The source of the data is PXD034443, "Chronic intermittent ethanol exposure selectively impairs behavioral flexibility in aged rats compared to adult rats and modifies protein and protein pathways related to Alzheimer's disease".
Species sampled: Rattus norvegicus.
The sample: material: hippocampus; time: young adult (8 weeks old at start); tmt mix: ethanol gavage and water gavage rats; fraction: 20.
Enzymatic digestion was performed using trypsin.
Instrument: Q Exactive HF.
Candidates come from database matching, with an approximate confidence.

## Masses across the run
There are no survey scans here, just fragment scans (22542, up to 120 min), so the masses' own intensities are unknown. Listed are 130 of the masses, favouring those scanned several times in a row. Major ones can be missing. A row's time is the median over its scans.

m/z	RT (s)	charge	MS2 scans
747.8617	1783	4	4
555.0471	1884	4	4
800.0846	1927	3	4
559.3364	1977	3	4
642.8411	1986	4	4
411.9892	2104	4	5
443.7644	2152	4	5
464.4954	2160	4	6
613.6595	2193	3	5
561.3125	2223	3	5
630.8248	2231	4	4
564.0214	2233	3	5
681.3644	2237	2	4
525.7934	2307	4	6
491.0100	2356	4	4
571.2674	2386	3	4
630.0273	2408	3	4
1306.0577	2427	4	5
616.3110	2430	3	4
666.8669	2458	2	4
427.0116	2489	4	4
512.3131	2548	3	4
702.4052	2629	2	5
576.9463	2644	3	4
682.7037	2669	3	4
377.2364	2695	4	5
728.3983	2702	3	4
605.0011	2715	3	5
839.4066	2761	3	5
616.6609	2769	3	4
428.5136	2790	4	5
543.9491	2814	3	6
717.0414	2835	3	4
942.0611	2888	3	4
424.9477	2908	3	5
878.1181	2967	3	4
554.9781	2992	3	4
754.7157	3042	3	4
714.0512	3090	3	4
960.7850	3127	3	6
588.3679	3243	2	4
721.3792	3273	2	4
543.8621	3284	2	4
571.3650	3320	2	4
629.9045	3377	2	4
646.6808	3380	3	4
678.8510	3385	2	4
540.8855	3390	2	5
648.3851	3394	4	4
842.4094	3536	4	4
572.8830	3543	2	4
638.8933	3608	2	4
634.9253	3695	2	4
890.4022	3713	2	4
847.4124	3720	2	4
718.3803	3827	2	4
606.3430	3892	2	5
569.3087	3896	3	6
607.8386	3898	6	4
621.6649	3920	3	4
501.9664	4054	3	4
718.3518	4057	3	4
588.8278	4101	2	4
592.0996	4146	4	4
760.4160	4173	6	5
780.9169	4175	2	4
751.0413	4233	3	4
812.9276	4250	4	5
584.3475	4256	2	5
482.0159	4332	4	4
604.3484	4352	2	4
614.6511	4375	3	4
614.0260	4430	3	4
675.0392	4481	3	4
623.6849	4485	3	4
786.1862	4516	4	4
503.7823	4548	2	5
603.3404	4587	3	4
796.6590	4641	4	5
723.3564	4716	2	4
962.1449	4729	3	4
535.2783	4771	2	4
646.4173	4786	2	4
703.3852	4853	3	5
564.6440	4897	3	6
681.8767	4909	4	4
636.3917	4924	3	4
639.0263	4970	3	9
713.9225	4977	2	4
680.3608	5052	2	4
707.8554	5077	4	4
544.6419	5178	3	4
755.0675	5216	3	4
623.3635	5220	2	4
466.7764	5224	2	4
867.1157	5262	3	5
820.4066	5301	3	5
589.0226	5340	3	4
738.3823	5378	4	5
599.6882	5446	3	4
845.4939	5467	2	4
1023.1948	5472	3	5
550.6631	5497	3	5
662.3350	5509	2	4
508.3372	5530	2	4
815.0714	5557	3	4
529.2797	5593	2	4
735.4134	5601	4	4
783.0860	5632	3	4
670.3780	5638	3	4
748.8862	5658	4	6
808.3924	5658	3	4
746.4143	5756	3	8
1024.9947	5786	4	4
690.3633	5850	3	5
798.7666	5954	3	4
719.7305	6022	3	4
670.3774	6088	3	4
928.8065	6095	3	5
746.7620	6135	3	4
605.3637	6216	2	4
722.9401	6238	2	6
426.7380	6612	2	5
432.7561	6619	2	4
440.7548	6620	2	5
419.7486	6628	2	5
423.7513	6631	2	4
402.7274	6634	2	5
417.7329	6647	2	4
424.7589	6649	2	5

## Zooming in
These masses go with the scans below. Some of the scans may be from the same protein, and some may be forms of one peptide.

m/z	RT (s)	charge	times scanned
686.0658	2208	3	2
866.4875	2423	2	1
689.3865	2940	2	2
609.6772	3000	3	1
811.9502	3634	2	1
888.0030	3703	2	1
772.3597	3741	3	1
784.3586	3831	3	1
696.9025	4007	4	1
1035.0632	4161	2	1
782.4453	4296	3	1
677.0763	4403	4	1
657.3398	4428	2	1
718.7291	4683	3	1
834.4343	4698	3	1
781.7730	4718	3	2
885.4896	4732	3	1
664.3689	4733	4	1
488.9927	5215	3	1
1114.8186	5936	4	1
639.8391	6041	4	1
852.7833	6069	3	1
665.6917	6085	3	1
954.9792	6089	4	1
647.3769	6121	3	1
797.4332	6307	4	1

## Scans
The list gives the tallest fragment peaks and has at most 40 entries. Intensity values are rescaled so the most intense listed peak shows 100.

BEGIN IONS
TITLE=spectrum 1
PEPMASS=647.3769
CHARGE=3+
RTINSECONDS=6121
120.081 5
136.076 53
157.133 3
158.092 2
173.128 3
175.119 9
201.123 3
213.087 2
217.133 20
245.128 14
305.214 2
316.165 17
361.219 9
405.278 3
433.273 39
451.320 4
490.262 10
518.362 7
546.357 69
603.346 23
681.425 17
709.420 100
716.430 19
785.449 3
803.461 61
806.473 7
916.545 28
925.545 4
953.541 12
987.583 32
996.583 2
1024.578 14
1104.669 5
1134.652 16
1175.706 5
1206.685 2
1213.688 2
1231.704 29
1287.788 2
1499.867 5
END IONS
Candidates:
- (+304.21)-QLYPFAISLIESVR: 0.99
Source protein: Cytoplasmic dynein 1 heavy chain 1 (Dync1h1, P38650)
Matched peaks:
709.420	b3
546.357	b2
803.461	y7
136.076	immonium Y
433.273	b1
987.583	y9
1231.704	y11
916.545	y8
603.346	y5
217.133	int. PF-CO
716.430	y6
316.165	int. PFA
681.425	a3
1134.652	y10
1024.578	b6
245.128	int. PF
953.541	b5
490.262	y4
361.219	y3
175.119	y1
518.362	a2
806.473	b4
120.081	immonium F
925.545	a5
173.128	int. IS-CO
201.123	int. IS
785.449	y7-H2O
405.278	a1
305.214	tag ion
1213.688	y11-H2O
996.583	a6
158.092	y1-NH3
1206.685	b8-H2O

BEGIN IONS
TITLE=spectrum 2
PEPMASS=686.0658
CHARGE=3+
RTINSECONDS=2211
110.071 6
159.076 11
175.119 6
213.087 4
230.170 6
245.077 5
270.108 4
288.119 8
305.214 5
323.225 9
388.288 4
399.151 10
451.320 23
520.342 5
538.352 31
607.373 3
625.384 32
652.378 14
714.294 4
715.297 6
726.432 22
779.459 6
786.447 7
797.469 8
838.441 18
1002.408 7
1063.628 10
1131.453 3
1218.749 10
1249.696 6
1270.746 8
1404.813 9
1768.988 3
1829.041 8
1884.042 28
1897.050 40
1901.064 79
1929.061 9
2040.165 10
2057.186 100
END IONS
Candidates:
- RAPVIDADK(+304.21)PVSSQLR: 0.90
Source protein: Cytoplasmic dynein 1 heavy chain 1 (Dync1h1, P38650)
Matched peaks:
838.441	b8
652.378	b6
1218.749	y8
1404.813	y10
1270.746	b9
1829.041	y14
786.447	y7
175.119	y1
305.214	tag ion
1768.988	b14

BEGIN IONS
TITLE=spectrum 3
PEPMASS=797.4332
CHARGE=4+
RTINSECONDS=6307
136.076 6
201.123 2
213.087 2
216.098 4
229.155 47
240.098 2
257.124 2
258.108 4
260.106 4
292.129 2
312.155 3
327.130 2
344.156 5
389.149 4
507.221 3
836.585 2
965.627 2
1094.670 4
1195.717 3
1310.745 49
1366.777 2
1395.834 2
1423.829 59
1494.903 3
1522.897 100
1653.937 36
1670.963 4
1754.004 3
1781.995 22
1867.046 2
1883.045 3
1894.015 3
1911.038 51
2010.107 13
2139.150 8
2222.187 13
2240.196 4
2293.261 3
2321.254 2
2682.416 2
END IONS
Candidates:
- (+304.21)-K(+304.21)VEETDIVMQEVETVSQQYLPL: 0.99
Source protein: Cytoplasmic dynein 1 heavy chain 1 (Dync1h1, P38650)
Matched peaks:
1522.897	b8
1423.829	b7
1911.038	b11
1310.745	b6
229.155	y2
1653.937	b9
1781.995	b10
2222.187	b14-H2O
2010.107	b12
2139.150	b13
136.076	immonium Y
344.156	int. SQQ
258.108	int. QE
389.149	int. MQE
2240.196	b14
260.106	int. MQ
1094.670	b4
216.098	int. SQ
507.221	int. SQQY
1883.045	a11
1754.004	a10
1894.015	b11-NH3
1494.903	a8
1195.717	b5
1395.834	a7
2682.416	b18
2321.254	b15-H2O
965.627	b3
292.129	int. QY
240.098	int. QE-H2O
257.124	int. QQ
201.123	int. TV
836.585	b2

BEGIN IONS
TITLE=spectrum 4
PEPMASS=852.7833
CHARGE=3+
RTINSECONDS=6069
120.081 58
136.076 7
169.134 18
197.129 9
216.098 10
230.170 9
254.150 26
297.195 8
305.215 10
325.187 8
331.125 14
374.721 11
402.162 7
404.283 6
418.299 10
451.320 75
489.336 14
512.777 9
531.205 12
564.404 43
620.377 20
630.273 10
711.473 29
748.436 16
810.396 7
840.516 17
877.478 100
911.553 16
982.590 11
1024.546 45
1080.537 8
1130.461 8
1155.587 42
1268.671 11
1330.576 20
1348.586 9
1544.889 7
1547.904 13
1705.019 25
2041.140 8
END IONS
Candidates:
- SQDAEVGDGTTSVTLLAAEFLK(+304.21): 0.99
Source protein: T-complex protein 1 subunit eta (Cct7, A0A8I6AR12)
Matched peaks:
451.320	y1
120.081	immonium F
564.404	y2
711.473	y3
1330.576	b14-H2O
840.516	y4
911.553	y5
331.125	b3
531.205	b5
982.590	y6
216.098	b2
630.273	b6
305.215	tag ion
1348.586	b14
1130.461	b12-H2O
402.162	b4

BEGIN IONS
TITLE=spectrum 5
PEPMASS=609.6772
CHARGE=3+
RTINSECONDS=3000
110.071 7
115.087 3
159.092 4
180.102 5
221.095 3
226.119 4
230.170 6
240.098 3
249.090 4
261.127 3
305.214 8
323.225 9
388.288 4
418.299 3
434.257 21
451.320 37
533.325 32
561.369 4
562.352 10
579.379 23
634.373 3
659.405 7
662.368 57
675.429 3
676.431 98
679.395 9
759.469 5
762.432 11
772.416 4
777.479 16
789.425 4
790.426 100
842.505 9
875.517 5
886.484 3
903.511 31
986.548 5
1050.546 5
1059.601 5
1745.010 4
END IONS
Candidates:
- (+304.21)-EVEQLM(+15.99)TPQK(+304.21): 0.99
Source protein: Fatty-acid amide hydrolase 1 (Faah, P97612)
Matched peaks:
790.426	b4
676.431	y3
662.368	b3
451.320	y1
533.325	b2
903.511	b5
579.379	y2
434.257	b1
777.479	y4
762.432	a4
562.352	y2-NH3
305.214	tag ion
659.405	y3-NH3
986.548	b6-CH4SO
1050.546	b6
759.469	y4-H2O
875.517	a5
561.369	y2-H2O
249.090	int. M(+15.99)T
226.119	int. PQ
772.416	b4-H2O
886.484	b5-NH3
634.373	a3
261.127	int. LM(+15.99)
221.095	int. M(+15.99)T-CO

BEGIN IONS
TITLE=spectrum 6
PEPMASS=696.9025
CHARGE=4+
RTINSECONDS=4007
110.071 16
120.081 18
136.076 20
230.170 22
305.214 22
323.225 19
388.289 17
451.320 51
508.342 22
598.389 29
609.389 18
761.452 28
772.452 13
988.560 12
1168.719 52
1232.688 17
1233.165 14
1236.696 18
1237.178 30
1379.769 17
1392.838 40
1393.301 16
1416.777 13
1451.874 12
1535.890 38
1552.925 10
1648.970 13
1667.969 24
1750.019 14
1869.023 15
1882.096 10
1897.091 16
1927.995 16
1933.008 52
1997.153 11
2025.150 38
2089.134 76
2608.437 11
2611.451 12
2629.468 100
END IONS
Candidates:
- (+304.21)-SSSLGK(+304.21)PSVTNITMYTGK(+304.21) at M+1: 0.90
Source protein: von Willebrand factor A domain-containing protein 8 (Vwa8, A0A0G2K3W1)
Matched peaks:
1168.719	b6
451.320	y1
1535.890	b10-NH3
305.214	tag ion
508.342	y2
136.076	immonium Y
609.389	y3
772.452	y4
1451.874	b9
1552.925	b10

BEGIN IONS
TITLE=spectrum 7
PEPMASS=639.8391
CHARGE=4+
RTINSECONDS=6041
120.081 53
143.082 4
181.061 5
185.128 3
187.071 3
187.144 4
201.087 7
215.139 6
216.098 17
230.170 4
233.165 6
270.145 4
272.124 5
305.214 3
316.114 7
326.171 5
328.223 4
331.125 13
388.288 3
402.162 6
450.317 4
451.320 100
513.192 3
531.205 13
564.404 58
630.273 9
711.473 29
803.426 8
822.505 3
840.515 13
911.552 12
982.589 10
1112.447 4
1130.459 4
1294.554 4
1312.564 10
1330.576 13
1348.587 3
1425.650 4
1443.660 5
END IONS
The same neutral mass as scan 4, in a different charge state and at about the same time. Shared peaks include that scan's b6, b14, y1, y2, y3, y4, y5 and y6.
Candidates:
- SQDAEVGDGTTSVTLLAAEFLK(+304.21): 0.99
Source protein: T-complex protein 1 subunit eta (Cct7, A0A8I6AR12)
Matched peaks:
451.320	y1
564.404	y2
120.081	immonium F
711.473	y3
216.098	b2
531.205	b5
1330.576	b14-H2O
331.125	b3
840.515	y4
911.552	y5
982.589	y6
630.273	b6
316.114	int. DAE
201.087	int. AE
402.162	b4
215.139	int. TL
1443.660	b15-H2O
272.124	int. VGD
143.082	int. AA
187.144	int. TL-CO
1130.459	b12-H2O
328.223	int. TLL
305.214	tag ion
822.505	y4-H2O
513.192	b5-H2O
1348.587	b14
185.128	int. LA
187.071	int. DA

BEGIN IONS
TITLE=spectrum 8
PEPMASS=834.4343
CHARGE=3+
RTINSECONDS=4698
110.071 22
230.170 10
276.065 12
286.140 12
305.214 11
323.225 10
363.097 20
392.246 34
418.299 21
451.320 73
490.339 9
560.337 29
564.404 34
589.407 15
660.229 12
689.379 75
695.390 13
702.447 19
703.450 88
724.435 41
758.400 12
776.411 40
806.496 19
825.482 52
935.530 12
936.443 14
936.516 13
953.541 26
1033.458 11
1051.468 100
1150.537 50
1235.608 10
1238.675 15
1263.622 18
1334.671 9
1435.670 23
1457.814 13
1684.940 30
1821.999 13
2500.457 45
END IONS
Candidates:
- (+304.21)-SPAESC(+57.02)DVLGDIQTC(+57.02)IK(+304.21): 0.99
Source protein: Myb-binding protein 1A (Mybbp1a, O35821)
Matched peaks:
1051.468	b7
689.379	b4
451.320	y1
825.482	y4
1150.537	b8
724.435	y3
776.411	b5
392.246	b1
564.404	y2
560.337	b3
953.541	y5
1435.670	b11
363.097	int. SC(+57.02)D
1263.622	b9
1238.675	y8
936.443	b6
936.516	y5-NH3
276.065	int. C(+57.02)D
286.140	int. LGD
758.400	b5-H2O
935.530	y5-H2O
660.229	int. PAESC(+57.02)D
305.214	tag ion
1033.458	b7-H2O

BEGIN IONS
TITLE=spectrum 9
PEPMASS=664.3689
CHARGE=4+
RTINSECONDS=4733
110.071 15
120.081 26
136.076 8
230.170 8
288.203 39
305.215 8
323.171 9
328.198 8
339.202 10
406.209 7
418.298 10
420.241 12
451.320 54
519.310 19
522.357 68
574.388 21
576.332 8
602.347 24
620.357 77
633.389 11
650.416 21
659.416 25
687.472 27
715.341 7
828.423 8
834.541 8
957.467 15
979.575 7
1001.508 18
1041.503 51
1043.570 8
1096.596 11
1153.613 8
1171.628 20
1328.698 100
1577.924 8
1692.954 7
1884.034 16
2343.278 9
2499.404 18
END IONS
Candidates:
- (+304.21)-DVTPPQTAGYIEVTDLQAK(+304.21): 0.99
Source protein: von Willebrand factor A domain-containing protein 8 (Vwa8, A0A0G2K3W1)
Matched peaks:
620.357	b3
522.357	y2
451.320	y1
602.347	b3-H2O
650.416	y3
1171.628	b9
519.310	b2
420.241	b1
633.389	y3-NH3
1096.596	b8-H2O
323.171	int. PPQ
136.076	immonium Y
1153.613	b9-H2O
305.215	tag ion
1043.570	b7
979.575	y6

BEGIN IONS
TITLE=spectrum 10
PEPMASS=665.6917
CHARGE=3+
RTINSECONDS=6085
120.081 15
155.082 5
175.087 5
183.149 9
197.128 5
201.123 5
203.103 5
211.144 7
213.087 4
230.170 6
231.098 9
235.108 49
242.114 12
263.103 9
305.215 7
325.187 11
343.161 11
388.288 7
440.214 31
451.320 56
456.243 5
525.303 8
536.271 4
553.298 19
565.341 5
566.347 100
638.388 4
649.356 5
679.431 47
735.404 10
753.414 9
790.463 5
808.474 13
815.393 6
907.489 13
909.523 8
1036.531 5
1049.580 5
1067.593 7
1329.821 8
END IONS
Candidates:
- DFPLNDLLSATELDK(+304.21): 0.99
Source protein: Cytoplasmic dynein 1 heavy chain 1 (Dync1h1, P38650)
Matched peaks:
566.347	y2
451.320	y1
235.108	a2
679.431	y3
440.214	int. PLND
553.298	int. PLNDL
120.081	immonium F
808.474	y4
343.161	int. LND
325.187	int. PLN
183.149	int. PL-CO
231.098	int. TE
263.103	b2
909.523	y5
211.144	int. PL
1067.593	y7
305.215	tag ion
815.393	b7
790.463	y4-H2O
203.103	int. TE-CO
456.243	int. LNDL
1049.580	y7-H2O
201.123	int. LS
213.087	int. TE-H2O

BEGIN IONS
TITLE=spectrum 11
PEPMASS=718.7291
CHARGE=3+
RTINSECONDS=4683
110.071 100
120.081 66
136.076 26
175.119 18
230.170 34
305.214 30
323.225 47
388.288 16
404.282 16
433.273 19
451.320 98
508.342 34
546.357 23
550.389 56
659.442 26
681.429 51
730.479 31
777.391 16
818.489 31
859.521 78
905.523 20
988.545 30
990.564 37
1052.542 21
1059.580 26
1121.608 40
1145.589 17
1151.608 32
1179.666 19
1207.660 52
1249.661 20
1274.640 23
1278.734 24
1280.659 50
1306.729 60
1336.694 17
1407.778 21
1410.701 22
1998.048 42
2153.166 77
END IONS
Candidates:
- (+304.21)-QLLAEMMQSHMVK(+304.21): 0.99
Source protein: von Willebrand factor A domain-containing protein 8 (Vwa8, A0A0G2K3W1)
Matched peaks:
110.071	immonium H
451.320	y1
859.521	b5
550.389	y2
681.429	y3
1121.608	b7
990.564	b6
730.479	b4
818.489	y4
305.214	tag ion
659.442	b3
546.357	b2
1249.661	b8
905.523	y5
433.273	b1
1336.694	b9

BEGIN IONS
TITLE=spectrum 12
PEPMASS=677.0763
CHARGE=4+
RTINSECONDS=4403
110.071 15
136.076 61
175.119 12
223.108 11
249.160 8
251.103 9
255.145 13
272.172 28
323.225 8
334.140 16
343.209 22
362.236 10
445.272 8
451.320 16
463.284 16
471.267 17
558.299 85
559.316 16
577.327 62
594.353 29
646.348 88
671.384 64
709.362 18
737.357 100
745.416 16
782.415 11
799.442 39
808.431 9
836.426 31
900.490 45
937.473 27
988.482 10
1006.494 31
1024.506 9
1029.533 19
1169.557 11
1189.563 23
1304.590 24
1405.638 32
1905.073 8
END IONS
Candidates:
- (+304.21)-GTNC(+57.02)VTSYLTDC(+57.02)ETQLSQAPR: 0.99
Source protein: Fatty-acid amide hydrolase 1 (Faah, P97612)
Matched peaks:
737.357	b4
558.299	y5
671.384	y6
577.327	b3
136.076	immonium Y
900.490	y8
799.442	y7
1405.638	y12
1006.494	b7-H2O
836.426	b5
272.172	y2
937.473	b6
1304.590	y11
1189.563	y10
343.209	y3
1029.533	y9
709.362	a4
471.267	y4
463.284	b2
559.316	b3-H2O
255.145	y2-NH3
175.119	y1
1169.557	b8-H2O
223.108	int. SY-CO
782.415	y7-NH3
362.236	b1
808.431	a5
251.103	int. SY
1024.506	b7
445.272	b2-H2O

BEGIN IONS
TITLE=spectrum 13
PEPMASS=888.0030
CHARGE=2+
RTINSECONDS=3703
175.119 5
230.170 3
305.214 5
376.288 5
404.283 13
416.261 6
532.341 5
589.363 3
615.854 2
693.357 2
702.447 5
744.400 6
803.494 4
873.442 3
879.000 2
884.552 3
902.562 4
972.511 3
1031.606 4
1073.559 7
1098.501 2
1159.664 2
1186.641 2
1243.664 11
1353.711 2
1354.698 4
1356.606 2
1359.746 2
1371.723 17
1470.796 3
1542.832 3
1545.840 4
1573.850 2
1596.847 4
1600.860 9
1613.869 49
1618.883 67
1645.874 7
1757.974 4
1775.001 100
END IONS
Candidates:
- (+304.21)-VQGLTVEQAEAVAR: 0.99
Source protein: Cytoplasmic dynein 1 heavy chain 1 (Dync1h1, P38650)
Matched peaks:
1775.001	prec
1371.723	y13
404.283	b1
1243.664	y12
1073.559	y10
744.400	y7
416.261	y4
175.119	y1
376.288	a1
532.341	b2
305.214	tag ion
702.447	b4
803.494	b5
1354.698	y13-NH3
902.562	b6
1031.606	b7
873.442	y8
972.511	y9
884.552	b6-H2O
589.363	b3
1186.641	y11
879.000	prec-H2O 2+
1159.664	b8
1359.746	b10
1353.711	y13-H2O

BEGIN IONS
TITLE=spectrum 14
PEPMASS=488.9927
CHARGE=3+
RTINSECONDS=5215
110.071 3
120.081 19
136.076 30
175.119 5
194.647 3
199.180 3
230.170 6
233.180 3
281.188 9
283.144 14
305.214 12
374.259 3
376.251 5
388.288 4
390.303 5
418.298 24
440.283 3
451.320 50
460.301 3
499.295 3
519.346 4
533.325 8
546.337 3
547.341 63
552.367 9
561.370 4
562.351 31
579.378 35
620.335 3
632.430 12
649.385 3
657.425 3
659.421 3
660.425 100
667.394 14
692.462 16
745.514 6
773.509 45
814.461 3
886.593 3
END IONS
Candidates:
- (+304.21)-LELLLQK(+304.21): 0.85
- (+304.21)-LEILLQK(+304.21): 0.15
I/L variants: identical fragment masses.
Source protein: Cohesin subunit SA (Stag1, A0A8I6ADB5)
Matched peaks for the first candidate:
660.425	b3
547.341	b2
451.320	y1
773.509	b4
579.378	y2
562.351	y2-NH3
418.298	b1
692.462	y3
632.430	a3
305.214	tag ion
745.514	a4
390.303	a1
519.346	a2
561.370	y2-H2O
886.593	b5

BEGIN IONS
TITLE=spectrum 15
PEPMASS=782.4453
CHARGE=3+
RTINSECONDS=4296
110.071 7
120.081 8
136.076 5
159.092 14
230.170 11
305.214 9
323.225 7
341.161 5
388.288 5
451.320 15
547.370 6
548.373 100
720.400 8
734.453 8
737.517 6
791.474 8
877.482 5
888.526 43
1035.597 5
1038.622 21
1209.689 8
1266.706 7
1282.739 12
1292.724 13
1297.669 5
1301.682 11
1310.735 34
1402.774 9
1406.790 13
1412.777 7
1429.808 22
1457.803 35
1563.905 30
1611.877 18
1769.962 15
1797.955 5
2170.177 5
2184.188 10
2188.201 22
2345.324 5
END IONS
Candidates:
- (+304.21)-K(+304.21)WDNGTFPGWPK(+304.21): 0.99
Source protein: Splicing factor 3a, subunit 3 (Sf3a3, Q4KLI7)
Matched peaks:
548.373	y2
888.526	y5
1457.803	b7
1310.735	b6
1429.808	a7
1038.622	b3
1611.877	b9
451.320	y1
1769.962	a10
159.092	immonium W
1292.724	b6-H2O
1282.739	a6
305.214	tag ion
1209.689	b5
734.453	y3
120.081	immonium F
720.400	b7-H2O 2+
791.474	y4
737.517	b1
1797.955	b10
341.161	int. PGW
2345.324	prec
1035.597	y6

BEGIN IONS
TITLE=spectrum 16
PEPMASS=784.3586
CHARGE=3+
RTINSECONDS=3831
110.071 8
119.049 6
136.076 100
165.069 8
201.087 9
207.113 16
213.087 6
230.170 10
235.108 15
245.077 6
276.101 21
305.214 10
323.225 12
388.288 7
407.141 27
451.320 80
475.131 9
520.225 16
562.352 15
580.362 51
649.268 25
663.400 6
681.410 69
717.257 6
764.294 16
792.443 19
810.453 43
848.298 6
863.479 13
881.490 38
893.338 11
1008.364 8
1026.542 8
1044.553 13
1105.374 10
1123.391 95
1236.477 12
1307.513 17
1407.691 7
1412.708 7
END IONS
Candidates:
- M(+15.99)QMLEDEDDLAYAETEK(+304.21): 0.98
Source protein: Cytoplasmic dynein 1 heavy chain 1 (Dync1h1, P38650)
Matched peaks:
136.076	immonium Y
1123.391	b9
451.320	y1
681.410	y3
580.362	y2
810.453	y4
881.490	y5
407.141	b3
649.268	b5
276.101	b2
792.443	y4-H2O
1307.513	b11
520.225	b4
207.113	int. AY-CO
764.294	b6
235.108	int. AY
562.352	y2-H2O
1044.553	y6
863.479	y5-H2O
1236.477	b10
893.338	b7
305.214	tag ion
1105.374	b9-H2O
475.131	int. DEDD
201.087	int. AE
1026.542	y6-H2O
1008.364	b8
663.400	y3-H2O
245.077	int. ED

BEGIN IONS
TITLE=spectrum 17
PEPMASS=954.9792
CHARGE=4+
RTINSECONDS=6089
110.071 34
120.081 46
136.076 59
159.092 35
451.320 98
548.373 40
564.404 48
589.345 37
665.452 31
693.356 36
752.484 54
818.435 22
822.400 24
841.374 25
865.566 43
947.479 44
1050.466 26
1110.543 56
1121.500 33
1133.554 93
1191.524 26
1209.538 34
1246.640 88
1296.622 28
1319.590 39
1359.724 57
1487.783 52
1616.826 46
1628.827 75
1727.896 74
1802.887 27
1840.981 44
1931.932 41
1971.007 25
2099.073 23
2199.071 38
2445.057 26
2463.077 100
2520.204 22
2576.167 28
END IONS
Candidates:
- (+304.21)-FNHSVEDLLQEGEEADDDDIYNVLSTLK(+304.21): 0.99
Source protein: Cohesin subunit SA (Stag1, A0A8I6ADB5)
Matched peaks:
2463.077	b19
451.320	y1
1133.554	b7
1246.640	b8
136.076	immonium Y
1359.724	b9
752.484	y4
1487.783	b10
564.404	y2
1616.826	b11
120.081	immonium F
865.566	y5
1931.932	b14
110.071	immonium H
665.452	y3
2576.167	b20
1802.887	b13
2445.057	b19-H2O

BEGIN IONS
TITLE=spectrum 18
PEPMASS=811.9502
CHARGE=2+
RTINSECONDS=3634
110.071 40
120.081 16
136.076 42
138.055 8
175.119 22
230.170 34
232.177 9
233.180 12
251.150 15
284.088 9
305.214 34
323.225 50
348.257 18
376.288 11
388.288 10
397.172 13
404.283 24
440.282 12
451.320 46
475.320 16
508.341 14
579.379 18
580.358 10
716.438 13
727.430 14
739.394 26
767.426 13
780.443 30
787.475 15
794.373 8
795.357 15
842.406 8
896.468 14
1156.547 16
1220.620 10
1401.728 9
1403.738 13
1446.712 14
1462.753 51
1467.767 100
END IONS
Candidates:
- (+304.21)-VAYEEFEK(+304.21): 0.99
Source protein: Cytoplasmic dynein 1 heavy chain 1 (Dync1h1, P38650)
Matched peaks:
451.320	y1
136.076	immonium Y
305.214	tag ion
404.283	b1
120.081	immonium F
475.320	b2
896.468	b5
727.430	y3
767.426	b4
376.288	a1
580.358	y2

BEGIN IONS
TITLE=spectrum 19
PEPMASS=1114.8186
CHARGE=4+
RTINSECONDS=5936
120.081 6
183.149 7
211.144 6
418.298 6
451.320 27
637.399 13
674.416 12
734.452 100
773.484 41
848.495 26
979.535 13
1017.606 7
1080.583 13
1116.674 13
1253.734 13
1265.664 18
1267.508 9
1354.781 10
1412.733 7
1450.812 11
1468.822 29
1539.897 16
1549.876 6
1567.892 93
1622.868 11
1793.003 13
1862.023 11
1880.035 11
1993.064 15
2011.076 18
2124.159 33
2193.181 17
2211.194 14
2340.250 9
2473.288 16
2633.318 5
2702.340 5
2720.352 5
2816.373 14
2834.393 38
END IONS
Candidates:
- (+304.21)-LQGAVPFVHTNVPQSMLSFDC(+57.02)SNPLFGQTMNPWK(+304.21): 0.99
Source protein: Fatty-acid amide hydrolase 1 (Faah, P97612)
Matched peaks:
734.452	y3
1567.892	b12
773.484	b5
2834.393	b23
2124.159	b17
1468.822	b11
451.320	y1
848.495	y4
1265.664	y8
2011.076	b16
2193.181	b18-H2O
2473.288	b20
1539.897	a12
1993.064	b16-H2O
2816.373	b23-H2O
2211.194	b18
1253.734	b9
1080.583	y6
637.399	y2
1116.674	b8
1793.003	b14
979.535	y5
674.416	b4
1862.023	b15-H2O
1450.812	b11-H2O
1880.035	b15
1622.868	y11
1354.781	b10
2340.250	b19-H2O
1412.733	y9
183.149	int. PL-CO
1017.606	b7
211.144	int. PL
120.081	immonium F
418.298	b1
1549.876	b12-H2O
2702.340	b22-H2O
2720.352	b22
2633.318	b21

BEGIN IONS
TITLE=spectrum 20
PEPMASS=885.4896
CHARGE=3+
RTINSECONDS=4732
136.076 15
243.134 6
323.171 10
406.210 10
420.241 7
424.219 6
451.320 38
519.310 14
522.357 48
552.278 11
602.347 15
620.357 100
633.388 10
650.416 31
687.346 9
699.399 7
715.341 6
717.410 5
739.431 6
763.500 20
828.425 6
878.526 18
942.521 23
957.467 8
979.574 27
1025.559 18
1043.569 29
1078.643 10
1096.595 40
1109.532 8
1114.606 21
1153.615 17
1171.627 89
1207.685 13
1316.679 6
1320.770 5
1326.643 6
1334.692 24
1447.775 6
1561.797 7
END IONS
Same neutral mass as scan 9, at another charge and at about the same time. The peaks in common include scan 9's b2, b3, b7, b9, y1, y2, y3 and y6.
Candidates:
- (+304.21)-DVTPPQTAGYIEVTDLQAK(+304.21): 0.99
Source protein: von Willebrand factor A domain-containing protein 8 (Vwa8, A0A0G2K3W1)
Matched peaks:
620.357	b3
1171.627	b9
522.357	y2
1096.595	b8-H2O
451.320	y1
650.416	y3
1043.569	b7
979.574	y6
1334.692	b10
942.521	b6
1114.606	b8
763.500	y4
878.526	y5
1025.559	b7-H2O
1153.615	b9-H2O
136.076	immonium Y
602.347	b3-H2O
519.310	b2
1207.685	y8
552.278	int. PPQTAG
1078.643	y7
323.171	int. PPQ
633.388	y3-NH3
699.399	b4-H2O
420.241	b1
243.134	int. IE
1447.775	b11
424.219	int. TPPQ
1316.679	b10-H2O
717.410	b4
1320.770	y9

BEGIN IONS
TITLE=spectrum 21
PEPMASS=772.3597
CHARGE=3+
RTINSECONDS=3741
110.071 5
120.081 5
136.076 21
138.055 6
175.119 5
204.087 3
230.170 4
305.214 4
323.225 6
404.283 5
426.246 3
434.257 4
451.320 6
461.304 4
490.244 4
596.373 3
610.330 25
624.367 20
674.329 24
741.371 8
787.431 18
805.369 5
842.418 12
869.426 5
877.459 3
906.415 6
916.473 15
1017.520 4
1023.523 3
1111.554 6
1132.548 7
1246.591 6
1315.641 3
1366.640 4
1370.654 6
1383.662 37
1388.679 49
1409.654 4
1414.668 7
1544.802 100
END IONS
Candidates:
- (+304.21)-VGYYETDNYTMPSPAM(+15.99)R: 0.99
Source protein: Fatty-acid amide hydrolase 1 (Faah, P97612)
Matched peaks:
610.330	y6-CH4SO
674.329	y6
136.076	immonium Y
624.367	b3
787.431	b4
916.473	b5
842.418	y8-CH4SO
741.371	y7-CH4SO
1132.548	b7
906.415	y8
1246.591	b8
175.119	y1
404.283	b1
805.369	y7
461.304	b2
490.244	y4
1017.520	b6
305.214	tag ion
1409.654	b9
596.373	a3
426.246	y4-CH4SO

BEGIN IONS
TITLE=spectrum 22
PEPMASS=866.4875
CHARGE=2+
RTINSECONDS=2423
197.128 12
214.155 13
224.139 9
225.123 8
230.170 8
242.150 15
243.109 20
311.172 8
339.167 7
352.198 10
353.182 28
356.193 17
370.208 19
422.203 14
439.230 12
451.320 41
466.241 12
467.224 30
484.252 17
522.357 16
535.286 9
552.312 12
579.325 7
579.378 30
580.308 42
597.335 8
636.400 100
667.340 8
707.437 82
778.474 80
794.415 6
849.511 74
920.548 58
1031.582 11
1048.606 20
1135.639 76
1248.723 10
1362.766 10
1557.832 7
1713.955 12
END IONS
Candidates:
- QLQNISQAAAAGGAK(+304.21): 0.99
Source protein: Cytoplasmic dynein 1 heavy chain 1 (Dync1h1, P38650)
Matched peaks:
636.400	y4
707.437	y5
778.474	y6
1135.639	y10
849.511	y7
920.548	y8
580.308	b5-NH3
451.320	y1
579.378	y3
467.224	b4-NH3
353.182	b3-NH3
243.109	int. QN
1048.606	y9
370.208	b3
356.193	int. LQN
484.252	b4
522.357	y2
242.150	b2
214.155	a2
466.241	b4-H2O
1031.582	y9-NH3
1248.723	y11
352.198	b3-H2O
1362.766	y12
224.139	b2-H2O
597.335	b5
667.340	b6-NH3
225.123	b2-NH3
579.325	b5-H2O
794.415	b7-H2O

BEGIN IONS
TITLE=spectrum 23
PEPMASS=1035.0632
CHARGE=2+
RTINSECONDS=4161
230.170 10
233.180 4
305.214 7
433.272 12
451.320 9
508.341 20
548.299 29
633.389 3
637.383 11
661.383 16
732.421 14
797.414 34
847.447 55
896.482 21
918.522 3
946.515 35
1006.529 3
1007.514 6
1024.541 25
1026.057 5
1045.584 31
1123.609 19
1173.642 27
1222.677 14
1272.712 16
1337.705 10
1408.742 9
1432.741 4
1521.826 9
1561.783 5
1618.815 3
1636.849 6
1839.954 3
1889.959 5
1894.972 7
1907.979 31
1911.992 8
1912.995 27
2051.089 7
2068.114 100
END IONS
Candidates:
- (+304.21)-QDLADVVQVC(+57.02)EGK(+304.21): 0.99
Source protein: Cytoplasmic dynein 1 heavy chain 1 (Dync1h1, P38650)
Matched peaks:
847.447	b5
946.515	b6
797.414	y4
1045.584	b7
548.299	b2
1173.642	b8
1024.541	y6
896.482	y5
508.341	y2
1123.609	y7
661.383	b3
1272.712	b9
732.421	b4
1222.677	y8
433.272	b1
637.383	y3
1337.705	y9
1408.742	y10
451.320	y1
1521.826	y11
305.214	tag ion
1007.514	y6-NH3
1636.849	y12
1026.057	prec-H2O 2+
1561.783	b11
1432.741	b10
1006.529	y6-H2O
918.522	a6
633.389	a3
1618.815	b12

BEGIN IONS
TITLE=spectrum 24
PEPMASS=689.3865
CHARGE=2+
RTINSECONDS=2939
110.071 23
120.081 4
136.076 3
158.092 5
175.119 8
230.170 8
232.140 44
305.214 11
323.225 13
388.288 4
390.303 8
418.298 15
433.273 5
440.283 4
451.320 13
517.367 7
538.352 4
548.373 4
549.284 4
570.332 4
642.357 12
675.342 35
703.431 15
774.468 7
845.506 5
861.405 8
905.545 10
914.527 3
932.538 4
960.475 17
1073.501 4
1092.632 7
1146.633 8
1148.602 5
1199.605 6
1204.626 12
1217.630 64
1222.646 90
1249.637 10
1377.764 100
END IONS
Candidates:
- (+304.21)-IVADAASVDGR: 0.99
Source protein: von Willebrand factor A domain-containing protein 8 (Vwa8, A0A0G2K3W1)
Matched peaks:
1377.764	prec
232.140	y2
675.342	y7
960.475	y10
418.298	b1
703.431	b4
305.214	tag ion
175.119	y1
390.303	a1
1146.633	b9
861.405	y9
517.367	b2
774.468	b5
845.506	b6
158.092	y1-NH3
932.538	b7
914.527	b7-H2O

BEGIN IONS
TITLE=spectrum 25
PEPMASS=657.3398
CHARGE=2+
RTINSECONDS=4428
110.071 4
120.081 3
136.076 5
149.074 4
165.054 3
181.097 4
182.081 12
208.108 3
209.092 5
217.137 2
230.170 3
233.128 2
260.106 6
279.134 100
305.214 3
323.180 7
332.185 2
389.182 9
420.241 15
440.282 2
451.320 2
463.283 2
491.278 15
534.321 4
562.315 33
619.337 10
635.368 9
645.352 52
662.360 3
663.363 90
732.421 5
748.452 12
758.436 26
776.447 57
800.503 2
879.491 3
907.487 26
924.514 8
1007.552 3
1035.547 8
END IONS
Candidates:
- (+304.21)-DAATIMQPY: 0.99
Source protein: Cytoplasmic dynein 1 heavy chain 1 (Dync1h1, P38650)
Matched peaks:
279.134	y2
663.363	b4
776.447	b5
645.352	b4-H2O
562.315	b3
907.487	b6
758.436	b5-H2O
420.241	b1
491.278	b2
748.452	a5
182.081	y1
389.182	y3-H2O
635.368	a4
1035.547	b7
260.106	int. MQ
136.076	immonium Y
534.321	a3
879.491	a6
305.214	tag ion
1007.552	a7
463.283	a2

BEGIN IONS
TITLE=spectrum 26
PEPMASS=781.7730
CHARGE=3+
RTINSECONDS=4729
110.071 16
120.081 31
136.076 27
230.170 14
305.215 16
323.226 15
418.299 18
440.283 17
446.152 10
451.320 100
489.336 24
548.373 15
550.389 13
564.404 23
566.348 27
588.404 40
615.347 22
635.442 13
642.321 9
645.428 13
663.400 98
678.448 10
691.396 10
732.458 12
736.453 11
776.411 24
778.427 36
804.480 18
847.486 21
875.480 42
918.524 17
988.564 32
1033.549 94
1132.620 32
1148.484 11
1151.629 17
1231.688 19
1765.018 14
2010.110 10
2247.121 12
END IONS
Candidates:
- (+304.21)-VEAGDVIYIEANSGAVK(+304.21): 0.90
Source protein: RuvB-like 1 (Ruvbl1, P60123)
Matched peaks:
451.320	y1
875.480	b6
988.564	b7
136.076	immonium Y
776.411	b5
847.486	a6
1151.629	b8
305.215	tag ion
550.389	y2
678.448	y4

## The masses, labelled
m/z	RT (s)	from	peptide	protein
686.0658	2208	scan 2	RAPVIDADK(+304.21)PVSSQLR	Dync1h1
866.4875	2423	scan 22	QLQNISQAAAAGGAK(+304.21)	Dync1h1
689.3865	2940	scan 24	(+304.21)-IVADAASVDGR	Vwa8
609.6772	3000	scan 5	(+304.21)-EVEQLM(+15.99)TPQK(+304.21)	Faah
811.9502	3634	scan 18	(+304.21)-VAYEEFEK(+304.21)	Dync1h1
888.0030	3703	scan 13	(+304.21)-VQGLTVEQAEAVAR	Dync1h1
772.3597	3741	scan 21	(+304.21)-VGYYETDNYTMPSPAM(+15.99)R	Faah
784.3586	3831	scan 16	M(+15.99)QMLEDEDDLAYAETEK(+304.21)	Dync1h1
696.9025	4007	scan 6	(+304.21)-SSSLGK(+304.21)PSVTNITMYTGK(+304.21) at M+1	Vwa8
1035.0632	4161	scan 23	(+304.21)-QDLADVVQVC(+57.02)EGK(+304.21)	Dync1h1
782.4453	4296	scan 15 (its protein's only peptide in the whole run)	(+304.21)-K(+304.21)WDNGTFPGWPK(+304.21)	Sf3a3 (rests on one peptide)
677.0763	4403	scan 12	(+304.21)-GTNC(+57.02)VTSYLTDC(+57.02)ETQLSQAPR	Faah
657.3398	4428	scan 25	(+304.21)-DAATIMQPY	Dync1h1
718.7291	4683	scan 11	(+304.21)-QLLAEMMQSHMVK(+304.21)	Vwa8
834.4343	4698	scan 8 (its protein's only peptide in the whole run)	(+304.21)-SPAESC(+57.02)DVLGDIQTC(+57.02)IK(+304.21)	Mybbp1a (rests on one peptide)
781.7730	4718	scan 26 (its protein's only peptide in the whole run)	(+304.21)-VEAGDVIYIEANSGAVK(+304.21)	Ruvbl1 (rests on one peptide)
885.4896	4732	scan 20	(+304.21)-DVTPPQTAGYIEVTDLQAK(+304.21)	Vwa8
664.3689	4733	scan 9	(+304.21)-DVTPPQTAGYIEVTDLQAK(+304.21)	Vwa8
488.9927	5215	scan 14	(+304.21)-LELLLQK(+304.21)	Stag1
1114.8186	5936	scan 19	(+304.21)-LQGAVPFVHTNVPQSMLSFDC(+57.02)SNPLFGQTMNPWK(+304.21)	Faah
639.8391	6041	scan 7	SQDAEVGDGTTSVTLLAAEFLK(+304.21)	Cct7
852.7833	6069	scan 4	SQDAEVGDGTTSVTLLAAEFLK(+304.21)	Cct7
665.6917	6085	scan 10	DFPLNDLLSATELDK(+304.21)	Dync1h1
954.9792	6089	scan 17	(+304.21)-FNHSVEDLLQEGEEADDDDIYNVLSTLK(+304.21)	Stag1
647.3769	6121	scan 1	(+304.21)-QLYPFAISLIESVR	Dync1h1
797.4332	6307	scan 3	(+304.21)-K(+304.21)VEETDIVMQEVETVSQQYLPL	Dync1h1

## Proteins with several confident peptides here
- Scans 1, 2, 3, 10, 13, 16, 18, 22, 23 and 25: 10 peptides of Cytoplasmic dynein 1 heavy chain 1 (Dync1h1, P38650). These scans cover residues 119-134, 336-350, 402-409, 771-784, 2416-2424, 3781-3802, 3922-3935, 4344-4360, 4427-4439 and 4486-4500 of its 4644 residues.
- Scans 5, 12, 19 and 21: 4 peptides of Fatty-acid amide hydrolase 1 (Faah, P97612). These scans cover residues 110-130, 176-209, 327-343 and 567-576 of its 579 residues.
- Scans 6, 9, 11, 20 and 24: 4 peptides of von Willebrand factor A domain-containing protein 8 (Vwa8, A0A0G2K3W1). These scans cover residues 428-440, 876-886, 1387-1404 and 1442-1460 of its 1905 residues.
- Scans 14 and 17: 2 peptides of Cohesin subunit SA (Stag1, A0A8I6ADB5). These scans cover residues 268-274 and 670-697 of its 1259 residues.